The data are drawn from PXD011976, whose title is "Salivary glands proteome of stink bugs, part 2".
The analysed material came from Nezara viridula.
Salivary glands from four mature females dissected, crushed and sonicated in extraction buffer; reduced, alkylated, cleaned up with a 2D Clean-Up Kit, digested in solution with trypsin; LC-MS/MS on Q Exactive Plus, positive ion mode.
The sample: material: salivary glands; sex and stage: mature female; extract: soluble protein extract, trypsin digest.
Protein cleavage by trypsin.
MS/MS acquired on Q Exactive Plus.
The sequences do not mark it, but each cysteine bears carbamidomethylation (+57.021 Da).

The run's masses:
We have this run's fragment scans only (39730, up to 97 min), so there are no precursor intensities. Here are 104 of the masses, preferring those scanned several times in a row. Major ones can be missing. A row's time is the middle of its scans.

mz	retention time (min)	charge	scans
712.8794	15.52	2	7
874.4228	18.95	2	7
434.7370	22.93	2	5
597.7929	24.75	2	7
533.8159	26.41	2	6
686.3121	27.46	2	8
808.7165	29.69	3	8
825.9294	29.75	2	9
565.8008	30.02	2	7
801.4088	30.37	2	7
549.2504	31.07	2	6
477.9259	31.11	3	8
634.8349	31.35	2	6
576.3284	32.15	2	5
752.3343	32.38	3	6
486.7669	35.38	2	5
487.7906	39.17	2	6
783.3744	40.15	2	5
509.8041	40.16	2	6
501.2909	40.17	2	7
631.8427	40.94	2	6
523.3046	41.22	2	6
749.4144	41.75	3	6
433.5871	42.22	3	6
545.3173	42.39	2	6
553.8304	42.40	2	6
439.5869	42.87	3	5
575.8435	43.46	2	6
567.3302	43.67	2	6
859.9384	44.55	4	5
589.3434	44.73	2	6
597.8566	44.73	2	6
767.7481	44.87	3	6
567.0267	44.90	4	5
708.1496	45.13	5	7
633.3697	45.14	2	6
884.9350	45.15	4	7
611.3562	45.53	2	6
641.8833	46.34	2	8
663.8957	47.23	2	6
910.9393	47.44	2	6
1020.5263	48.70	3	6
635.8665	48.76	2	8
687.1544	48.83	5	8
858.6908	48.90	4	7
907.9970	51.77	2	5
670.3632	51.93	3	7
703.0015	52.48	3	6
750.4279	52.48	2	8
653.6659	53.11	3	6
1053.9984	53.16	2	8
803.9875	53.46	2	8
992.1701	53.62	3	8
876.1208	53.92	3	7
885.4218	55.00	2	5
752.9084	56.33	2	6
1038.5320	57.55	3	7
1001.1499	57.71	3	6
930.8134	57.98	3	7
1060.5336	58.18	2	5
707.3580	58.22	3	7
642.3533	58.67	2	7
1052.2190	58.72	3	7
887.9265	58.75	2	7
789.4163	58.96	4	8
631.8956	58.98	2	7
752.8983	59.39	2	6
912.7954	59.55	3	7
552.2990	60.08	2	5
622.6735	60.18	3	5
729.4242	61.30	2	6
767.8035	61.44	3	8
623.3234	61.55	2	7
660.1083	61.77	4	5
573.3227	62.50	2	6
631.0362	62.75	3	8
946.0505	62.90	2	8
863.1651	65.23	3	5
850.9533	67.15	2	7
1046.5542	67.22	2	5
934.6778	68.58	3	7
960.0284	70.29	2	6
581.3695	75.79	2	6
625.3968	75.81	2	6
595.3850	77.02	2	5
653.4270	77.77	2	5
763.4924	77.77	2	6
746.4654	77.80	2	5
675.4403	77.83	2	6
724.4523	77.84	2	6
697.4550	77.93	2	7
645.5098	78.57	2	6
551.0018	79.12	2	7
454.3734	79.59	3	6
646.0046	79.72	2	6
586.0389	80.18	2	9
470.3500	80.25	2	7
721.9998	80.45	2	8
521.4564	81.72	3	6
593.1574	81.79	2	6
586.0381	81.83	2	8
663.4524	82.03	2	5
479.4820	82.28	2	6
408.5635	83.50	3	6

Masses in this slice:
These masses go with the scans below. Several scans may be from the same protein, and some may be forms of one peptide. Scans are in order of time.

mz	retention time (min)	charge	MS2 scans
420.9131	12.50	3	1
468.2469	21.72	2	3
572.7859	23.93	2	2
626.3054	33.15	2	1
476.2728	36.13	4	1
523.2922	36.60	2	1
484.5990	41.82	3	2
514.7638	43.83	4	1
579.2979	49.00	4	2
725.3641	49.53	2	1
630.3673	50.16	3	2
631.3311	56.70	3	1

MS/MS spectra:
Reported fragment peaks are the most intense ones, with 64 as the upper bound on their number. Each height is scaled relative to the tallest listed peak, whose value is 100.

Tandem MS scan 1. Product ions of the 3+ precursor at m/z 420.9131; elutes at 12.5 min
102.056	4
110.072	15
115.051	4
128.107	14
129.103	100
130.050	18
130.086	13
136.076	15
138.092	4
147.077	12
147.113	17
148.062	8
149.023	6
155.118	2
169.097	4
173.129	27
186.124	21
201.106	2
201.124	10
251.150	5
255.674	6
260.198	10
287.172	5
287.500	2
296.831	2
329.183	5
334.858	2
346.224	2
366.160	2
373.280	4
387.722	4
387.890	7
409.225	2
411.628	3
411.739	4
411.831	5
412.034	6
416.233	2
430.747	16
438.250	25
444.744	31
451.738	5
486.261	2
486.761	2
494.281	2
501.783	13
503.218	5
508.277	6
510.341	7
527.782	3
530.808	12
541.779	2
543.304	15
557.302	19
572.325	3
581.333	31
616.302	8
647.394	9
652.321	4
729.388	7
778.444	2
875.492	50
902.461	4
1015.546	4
Fragment matches: y1 147.113; y2 260.198; y3 373.280; y4 510.341; y4++ 255.674; y5 647.394; y6 778.444; y7 875.492; y7++ 438.250; y9++ 530.808; y10++ 581.333; y10+++ 387.890; b2 201.124; y1-H2O 129.103; y1-NH3 130.086; y10-H2O++ 572.325; a2 173.129; int TGK 287.172; int PMH 366.160; int PMHH 503.218; int PMHHL 616.302; int PMHHLL 729.388; Imm-H 110.072
Leading candidate: VTGKPMHHLLK (prob. 0.99)
Protein: Tryptophan--tRNA ligase, cytoplasmic (NEZAVI_LOCUS5484, A0A9P0H171)

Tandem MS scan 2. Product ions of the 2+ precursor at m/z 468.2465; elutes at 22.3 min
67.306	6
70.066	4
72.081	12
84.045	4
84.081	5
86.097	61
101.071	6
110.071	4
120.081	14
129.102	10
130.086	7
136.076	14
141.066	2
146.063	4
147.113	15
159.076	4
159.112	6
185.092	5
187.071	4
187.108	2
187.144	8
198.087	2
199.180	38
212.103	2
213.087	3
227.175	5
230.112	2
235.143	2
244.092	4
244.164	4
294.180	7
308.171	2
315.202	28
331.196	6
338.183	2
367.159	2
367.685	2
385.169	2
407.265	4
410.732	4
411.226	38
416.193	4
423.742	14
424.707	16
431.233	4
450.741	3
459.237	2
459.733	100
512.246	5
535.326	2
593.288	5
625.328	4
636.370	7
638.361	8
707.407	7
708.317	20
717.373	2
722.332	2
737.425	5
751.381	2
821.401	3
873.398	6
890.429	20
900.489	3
Fragment matches: -
Leading candidate: no confident match

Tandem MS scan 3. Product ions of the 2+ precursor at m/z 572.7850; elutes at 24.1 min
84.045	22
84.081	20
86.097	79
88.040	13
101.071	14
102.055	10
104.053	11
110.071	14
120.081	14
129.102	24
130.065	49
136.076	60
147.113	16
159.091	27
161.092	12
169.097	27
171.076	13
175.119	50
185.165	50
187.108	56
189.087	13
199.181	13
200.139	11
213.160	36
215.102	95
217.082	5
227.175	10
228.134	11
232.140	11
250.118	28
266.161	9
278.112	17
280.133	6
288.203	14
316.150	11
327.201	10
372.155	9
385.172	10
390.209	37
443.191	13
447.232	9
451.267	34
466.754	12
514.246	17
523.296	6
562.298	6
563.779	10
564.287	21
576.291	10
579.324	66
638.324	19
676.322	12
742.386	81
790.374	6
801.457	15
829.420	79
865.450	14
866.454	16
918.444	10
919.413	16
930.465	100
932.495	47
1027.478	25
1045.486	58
Fragment matches: y1 175.119; y2 288.203; y3 451.267; y4 579.324; y5 742.386; y6 829.420; y7 930.465; y8 1045.486; b2 215.102; b3 316.150; y4-NH3 562.298; y8-H2O 1027.478; y8-H2O++ 514.246; b4-H2O 385.172; a2 187.108; precursor-H2O++ 563.779; int TS-CO 161.092; int TS-H2O 171.076; int TS 189.087; int DT 217.082; Imm-Q-NH3 84.045; Imm-L/I 86.097; Imm-D 88.040; Imm-Q 101.071; Imm-Y 136.076
Leading candidate: VDTSYQYLR (prob. 0.99)
Protein: Tryptophan--tRNA ligase, cytoplasmic (NEZAVI_LOCUS5484, A0A9P0H171)

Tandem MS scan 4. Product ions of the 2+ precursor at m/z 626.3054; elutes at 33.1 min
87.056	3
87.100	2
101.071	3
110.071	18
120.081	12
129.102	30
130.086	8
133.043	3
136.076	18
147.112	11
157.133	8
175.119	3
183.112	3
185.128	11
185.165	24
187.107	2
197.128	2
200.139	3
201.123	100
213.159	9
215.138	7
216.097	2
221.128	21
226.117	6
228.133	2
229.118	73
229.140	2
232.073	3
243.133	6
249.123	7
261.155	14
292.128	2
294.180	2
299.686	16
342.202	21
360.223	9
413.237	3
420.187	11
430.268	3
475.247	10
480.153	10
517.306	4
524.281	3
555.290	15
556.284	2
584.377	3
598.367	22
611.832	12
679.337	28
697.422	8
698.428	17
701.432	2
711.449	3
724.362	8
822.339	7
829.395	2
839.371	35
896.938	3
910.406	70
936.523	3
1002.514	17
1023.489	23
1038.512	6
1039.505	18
Fragment matches: y1 147.112; y2 261.155; y3 360.223; y4 475.247; y6 679.337; y7 839.371; y7++ 420.187; y8 910.406; y9 1023.489; b2 229.118; b3 342.202; b4 413.237; y1-H2O 129.102; y1-NH3 130.086; y7-NH3 822.339; a2 201.123; int IA-CO 157.133; int IA 185.128; int AC 232.073; int CGFD 480.153; Imm-N 87.056; Imm-F 120.081; Imm-C(cam) 133.043
Leading candidate: DIIACGFDVNK (prob. 0.99)
Protein: Tryptophan--tRNA ligase, cytoplasmic (NEZAVI_LOCUS5484, A0A9P0H171)

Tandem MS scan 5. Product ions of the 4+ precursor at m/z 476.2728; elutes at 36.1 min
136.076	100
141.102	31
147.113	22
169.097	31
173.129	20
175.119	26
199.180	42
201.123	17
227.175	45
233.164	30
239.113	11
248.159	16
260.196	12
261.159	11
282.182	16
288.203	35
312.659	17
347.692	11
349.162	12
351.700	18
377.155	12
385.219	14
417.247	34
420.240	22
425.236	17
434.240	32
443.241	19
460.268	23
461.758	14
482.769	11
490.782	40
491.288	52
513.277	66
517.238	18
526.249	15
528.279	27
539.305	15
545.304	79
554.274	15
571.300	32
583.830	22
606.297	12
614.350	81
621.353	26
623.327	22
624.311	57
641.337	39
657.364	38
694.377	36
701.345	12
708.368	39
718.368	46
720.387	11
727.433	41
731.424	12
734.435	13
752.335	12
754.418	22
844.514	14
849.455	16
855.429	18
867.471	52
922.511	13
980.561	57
Fragment matches: y1 147.113; y2 248.159; y3 385.219; y5 513.277; y6 641.337; y7 754.418; y9 922.511; y9++ 461.758; b2 169.097; b3 282.182; b8 867.471; b8++ 434.240; b9 980.561; b9++ 490.782; b10++ 539.305; y6-H2O 623.327; y6-NH3 624.311; y6-NH3++ 312.659; b7-H2O++ 351.700; b8-H2O 849.455; b8-H2O++ 425.236; a2 141.102
Leading candidate: PALLHSTFIPALQGAHTK (prob. 0.99)
Protein: Tryptophan--tRNA ligase, cytoplasmic (NEZAVI_LOCUS5484, A0A9P0H171)

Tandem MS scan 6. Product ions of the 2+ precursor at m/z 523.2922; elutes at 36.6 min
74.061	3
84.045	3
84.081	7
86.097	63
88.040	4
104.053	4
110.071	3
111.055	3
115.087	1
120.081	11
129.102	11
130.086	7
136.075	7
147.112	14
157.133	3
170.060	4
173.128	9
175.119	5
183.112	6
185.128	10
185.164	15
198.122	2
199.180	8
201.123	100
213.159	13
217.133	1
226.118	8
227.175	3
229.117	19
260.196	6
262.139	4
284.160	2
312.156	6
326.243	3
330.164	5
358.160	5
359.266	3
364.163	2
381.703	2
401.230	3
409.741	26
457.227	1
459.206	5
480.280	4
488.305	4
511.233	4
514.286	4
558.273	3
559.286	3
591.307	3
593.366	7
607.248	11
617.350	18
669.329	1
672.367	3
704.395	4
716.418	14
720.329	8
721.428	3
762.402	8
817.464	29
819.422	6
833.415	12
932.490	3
Fragment matches: y1 147.112; y2 260.196; y3 359.266; y4 488.305; y5 617.350; y6 716.418; y7 817.464; b2 229.117; b3 330.164; b5 558.273; y1-H2O 129.102; y1-NH3 130.086; b3-H2O 312.156; a1 88.040; a2 201.123; precursor-H2O++ 514.286; int VL-CO 185.164; int VL 213.159; int VEE 358.160; int VEEV 457.227; int TVEE 459.206; Imm-T 74.061; Imm-E-H2O 84.045; Imm-K-NH3 84.081; Imm-L/I 86.097
Leading candidate: DLTVEEVLK (prob. 0.99)
Protein: Tryptophan--tRNA ligase, cytoplasmic (NEZAVI_LOCUS5484, A0A9P0H171)

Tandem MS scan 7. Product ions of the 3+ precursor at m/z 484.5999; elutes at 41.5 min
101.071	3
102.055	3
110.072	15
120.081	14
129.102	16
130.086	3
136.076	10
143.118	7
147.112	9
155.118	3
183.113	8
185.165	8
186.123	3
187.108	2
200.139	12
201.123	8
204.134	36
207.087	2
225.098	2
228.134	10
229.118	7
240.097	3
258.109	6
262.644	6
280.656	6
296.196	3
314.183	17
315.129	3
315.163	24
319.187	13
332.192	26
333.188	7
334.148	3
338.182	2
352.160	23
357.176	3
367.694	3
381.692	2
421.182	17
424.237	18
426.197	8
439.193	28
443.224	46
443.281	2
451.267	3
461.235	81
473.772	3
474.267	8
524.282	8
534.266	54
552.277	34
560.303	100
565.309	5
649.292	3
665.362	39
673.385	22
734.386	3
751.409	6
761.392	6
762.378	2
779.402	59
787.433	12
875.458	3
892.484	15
Fragment matches: y1 147.112; y2 204.134; y3 332.192; y4 461.235; y5 560.303; y5++ 280.656; y6 673.385; y7 787.433; b3 352.160; b4 439.193; b5 552.277; b6 665.362; b6++ 333.188; b7 779.402; b8 892.484; y1-H2O 129.102; y1-NH3 130.086; y2-H2O 186.123; y3-H2O 314.183; y3-NH3 315.163; y4-H2O 443.224; b3-H2O 334.148; b4-H2O 421.182; b5-H2O 534.266; b7-H2O 761.392; b7-NH3 762.378; b7-NH3++ 381.692; b8-NH3 875.458; a2 187.108; a5 524.282; a7 751.409; int SI-H2O 183.113; int LN-CO 200.139; int SI 201.123; int HS-H2O 207.087; int HS 225.098; int LN 228.134; int VE 229.118; int EQ-H2O 240.097; int EQ 258.109; int EQG 315.129; int HSI 338.182; int VEQ 357.176; int HSIL 451.267; Imm-Q 101.071; Imm-E 102.055; Imm-H 110.072
Leading candidate: DVHSILNIVEQGK (prob. 0.99)
Protein: Tryptophan--tRNA ligase, cytoplasmic (NEZAVI_LOCUS5484, A0A9P0H171)

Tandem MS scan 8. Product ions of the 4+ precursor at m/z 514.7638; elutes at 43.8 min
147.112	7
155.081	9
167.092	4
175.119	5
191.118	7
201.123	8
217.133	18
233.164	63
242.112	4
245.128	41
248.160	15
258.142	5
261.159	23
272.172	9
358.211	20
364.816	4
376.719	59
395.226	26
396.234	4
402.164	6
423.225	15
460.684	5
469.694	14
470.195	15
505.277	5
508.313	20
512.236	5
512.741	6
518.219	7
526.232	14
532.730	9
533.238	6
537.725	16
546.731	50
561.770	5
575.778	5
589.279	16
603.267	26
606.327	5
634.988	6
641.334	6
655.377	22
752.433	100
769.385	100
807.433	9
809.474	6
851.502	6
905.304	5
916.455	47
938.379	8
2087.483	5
Fragment matches: y1 147.112; y2 248.160; y3 395.226; y4 508.313; y5 655.377; y6 752.433; y6++ 376.719; y7 851.502; b2 155.081; b3 242.112; b11++ 546.731; b11+++ 364.816; b12++ 603.267; b11-H2O++ 537.725; int PF-CO 217.133; int FI-CO 233.164; int PF 245.128; int FI 261.159; int PFI 358.211; int PFIF 505.277; int PFIFT 606.327
Leading candidate: GPSSDSMHVGHLVPFIFTK (prob. 0.99)
Protein: Tryptophan--tRNA ligase, cytoplasmic (NEZAVI_LOCUS5484, A0A9P0H171)

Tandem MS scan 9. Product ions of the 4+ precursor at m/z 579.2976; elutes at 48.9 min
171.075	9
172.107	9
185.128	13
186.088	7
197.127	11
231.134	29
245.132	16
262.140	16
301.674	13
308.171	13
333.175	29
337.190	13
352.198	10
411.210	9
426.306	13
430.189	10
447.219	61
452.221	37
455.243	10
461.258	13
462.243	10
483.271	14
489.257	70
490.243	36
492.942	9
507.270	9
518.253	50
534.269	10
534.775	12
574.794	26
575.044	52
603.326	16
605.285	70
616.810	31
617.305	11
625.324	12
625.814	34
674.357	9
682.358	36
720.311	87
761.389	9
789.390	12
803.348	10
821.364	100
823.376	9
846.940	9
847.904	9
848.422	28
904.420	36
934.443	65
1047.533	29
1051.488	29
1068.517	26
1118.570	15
Fragment matches: -
Leading candidate: no reliable match

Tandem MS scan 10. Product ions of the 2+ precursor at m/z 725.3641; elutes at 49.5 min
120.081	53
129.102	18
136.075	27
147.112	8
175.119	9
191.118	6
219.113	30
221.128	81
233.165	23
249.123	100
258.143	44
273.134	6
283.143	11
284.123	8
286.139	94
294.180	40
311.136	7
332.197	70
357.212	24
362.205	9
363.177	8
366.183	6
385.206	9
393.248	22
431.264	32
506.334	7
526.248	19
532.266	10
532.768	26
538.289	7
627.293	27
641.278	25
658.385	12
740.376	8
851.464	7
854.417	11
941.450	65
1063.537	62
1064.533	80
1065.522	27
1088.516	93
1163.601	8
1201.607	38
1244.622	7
Fragment matches: y1 175.119; y3 363.177; y4 526.248; y5 627.293; y6 740.376; y7 854.417; y8 941.450; y9 1088.516; y10 1201.607; b2 249.123; b3 362.205; a2 221.128; Imm-F 120.081; Imm-Y 136.075
Leading candidate: TFIFSNLTYMGR (prob. 0.99)
Protein: Tryptophan--tRNA ligase, cytoplasmic (NEZAVI_LOCUS5484, A0A9P0H171)

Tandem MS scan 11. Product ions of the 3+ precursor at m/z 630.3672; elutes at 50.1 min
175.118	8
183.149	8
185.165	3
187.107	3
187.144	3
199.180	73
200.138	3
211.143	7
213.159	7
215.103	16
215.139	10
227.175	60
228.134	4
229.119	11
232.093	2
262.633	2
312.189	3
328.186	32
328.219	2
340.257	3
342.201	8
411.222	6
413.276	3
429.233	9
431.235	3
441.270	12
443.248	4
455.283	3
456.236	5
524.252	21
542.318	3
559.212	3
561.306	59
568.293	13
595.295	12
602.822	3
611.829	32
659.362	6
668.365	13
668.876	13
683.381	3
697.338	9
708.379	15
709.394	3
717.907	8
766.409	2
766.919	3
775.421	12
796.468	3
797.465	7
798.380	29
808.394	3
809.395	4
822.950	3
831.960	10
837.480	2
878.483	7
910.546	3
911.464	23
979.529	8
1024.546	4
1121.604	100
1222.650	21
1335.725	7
Fragment matches: y1 175.118; y3 431.235; y4 568.293; y5 697.338; y6 798.380; y7 911.464; y7++ 456.236; y8 1024.546; y9 1121.604; y9++ 561.306; y10 1222.650; y10++ 611.829; y11 1335.725; y11++ 668.365; y12++ 717.907; y13++ 775.421; y14++ 831.960; b2 227.175; b3 340.257; b4 455.283; y10-H2O++ 602.822; y11-H2O++ 659.362; y12-NH3++ 709.394; y13-H2O++ 766.409; y14-H2O++ 822.950; a2 199.180; int PI-CO 183.149; int VL-CO 185.165; int DV-CO 187.107; int LT-CO 187.144; int PI 211.143; int VL 213.159; int DV 215.103; int LT 215.139; int ID 229.119; int LTP 312.189; int IDV 328.186; int IIT 328.219; int LID 342.201; int DVLT 429.233; int LIDV 441.270
Leading candidate: ILIDVLTPIITEHQQR (prob. 0.99)
Protein: Tryptophan--tRNA ligase, cytoplasmic (NEZAVI_LOCUS5484, A0A9P0H171)

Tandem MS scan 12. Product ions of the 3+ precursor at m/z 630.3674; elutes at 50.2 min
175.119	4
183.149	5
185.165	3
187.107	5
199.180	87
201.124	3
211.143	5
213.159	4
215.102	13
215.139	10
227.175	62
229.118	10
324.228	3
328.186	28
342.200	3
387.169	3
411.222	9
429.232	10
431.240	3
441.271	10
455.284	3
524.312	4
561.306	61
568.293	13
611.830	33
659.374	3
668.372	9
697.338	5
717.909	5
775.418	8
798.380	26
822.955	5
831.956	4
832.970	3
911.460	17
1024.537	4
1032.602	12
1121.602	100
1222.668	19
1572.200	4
The same precursor as scan 11 and at about the same time. The peaks in common include that scan's y9, y9++, y10, y10++, y11++, y12++, y13++ and y14++.
Fragment matches: y1 175.119; y3 431.240; y4 568.293; y5 697.338; y6 798.380; y7 911.460; y8 1024.537; y9 1121.602; y9++ 561.306; y10 1222.668; y10++ 611.830; y11++ 668.372; y12++ 717.909; y13++ 775.418; y14++ 831.956; b2 227.175; b4 455.284; y11-H2O++ 659.374; y14-H2O++ 822.955; a2 199.180; int PI-CO 183.149; int VL-CO 185.165; int DV-CO 187.107; int ID-CO 201.124; int PI 211.143; int VL 213.159; int DV 215.102; int LT 215.139; int ID 229.118; int PII 324.228; int IDV 328.186; int LID 342.200; int DVLT 429.232; int LIDV 441.271
Leading candidate: ILIDVLTPIITEHQQR (prob. 0.99)
Protein: Tryptophan--tRNA ligase, cytoplasmic (NEZAVI_LOCUS5484, A0A9P0H171)

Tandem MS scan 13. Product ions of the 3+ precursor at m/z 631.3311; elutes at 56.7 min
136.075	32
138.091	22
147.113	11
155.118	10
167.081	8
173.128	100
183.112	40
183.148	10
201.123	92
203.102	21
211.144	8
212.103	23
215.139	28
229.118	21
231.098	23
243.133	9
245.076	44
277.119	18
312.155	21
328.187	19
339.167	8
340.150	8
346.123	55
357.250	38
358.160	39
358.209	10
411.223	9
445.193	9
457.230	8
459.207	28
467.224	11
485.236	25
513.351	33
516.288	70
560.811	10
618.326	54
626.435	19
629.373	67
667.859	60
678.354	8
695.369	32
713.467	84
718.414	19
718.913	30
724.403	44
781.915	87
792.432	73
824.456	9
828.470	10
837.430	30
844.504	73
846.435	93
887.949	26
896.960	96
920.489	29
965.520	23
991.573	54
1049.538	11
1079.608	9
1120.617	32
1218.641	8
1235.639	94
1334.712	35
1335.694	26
Fragment matches: y1 147.113; y3 357.250; y4 513.351; y5 626.435; y6 713.467; y7 844.504; y8 991.573; y9 1120.617; y9++ 560.811; y10 1235.639; y10++ 618.326; y11 1334.712; y11++ 667.859; y12++ 724.403; y13++ 781.915; y14++ 846.435; y15++ 896.960; b2 201.123; b4 445.193; y14-H2O++ 837.430; y15-H2O++ 887.949; b2-H2O 183.112; b3-H2O 312.155; a2 173.128; int PL-CO 183.148; int TE-CO 203.102; int PL 211.144; int DL 229.118; int TE 231.098; int ED 245.076; int EF 277.119; int DLV 328.187; int EDL-H2O 340.150; int TED 346.123; int EDL 358.160; int EDLV 457.230; int TEDL 459.207
Leading candidate: VTEDLVDEFMSLRPLK (prob. 0.99)
Protein: Tryptophan--tRNA ligase, cytoplasmic (NEZAVI_LOCUS5484, A0A9P0H171)

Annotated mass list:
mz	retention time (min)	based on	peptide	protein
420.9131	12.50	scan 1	VTGKPMHHLLK	Tryptophan--tRNA ligase, cytoplasmic (A0A9P0H171)
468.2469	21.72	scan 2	unknown	-
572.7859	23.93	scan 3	VDTSYQYLR	Tryptophan--tRNA ligase, cytoplasmic (A0A9P0H171)
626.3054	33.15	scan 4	DIIACGFDVNK	Tryptophan--tRNA ligase, cytoplasmic (A0A9P0H171)
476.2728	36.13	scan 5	PALLHSTFIPALQGAHTK	Tryptophan--tRNA ligase, cytoplasmic (A0A9P0H171)
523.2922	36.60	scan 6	DLTVEEVLK	Tryptophan--tRNA ligase, cytoplasmic (A0A9P0H171)
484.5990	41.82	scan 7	DVHSILNIVEQGK	Tryptophan--tRNA ligase, cytoplasmic (A0A9P0H171)
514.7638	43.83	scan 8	GPSSDSMHVGHLVPFIFTK	Tryptophan--tRNA ligase, cytoplasmic (A0A9P0H171)
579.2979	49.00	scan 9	unknown	-
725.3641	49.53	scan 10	TFIFSNLTYMGR	Tryptophan--tRNA ligase, cytoplasmic (A0A9P0H171)
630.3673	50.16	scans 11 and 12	ILIDVLTPIITEHQQR	Tryptophan--tRNA ligase, cytoplasmic (A0A9P0H171)
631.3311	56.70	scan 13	VTEDLVDEFMSLRPLK	Tryptophan--tRNA ligase, cytoplasmic (A0A9P0H171)

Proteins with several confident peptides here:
- Scans 1, 3, 4, 5, 6, 7, 8, 10, 11, 12 and 13: 10 peptides of Tryptophan--tRNA ligase, cytoplasmic (NEZAVI_LOCUS5484, A0A9P0H171). These scans cover residues 60-70, 79-91, 100-118, 142-150, 158-180, 268-285, 332-340, 369-384 and 388-403 of its 411 residues.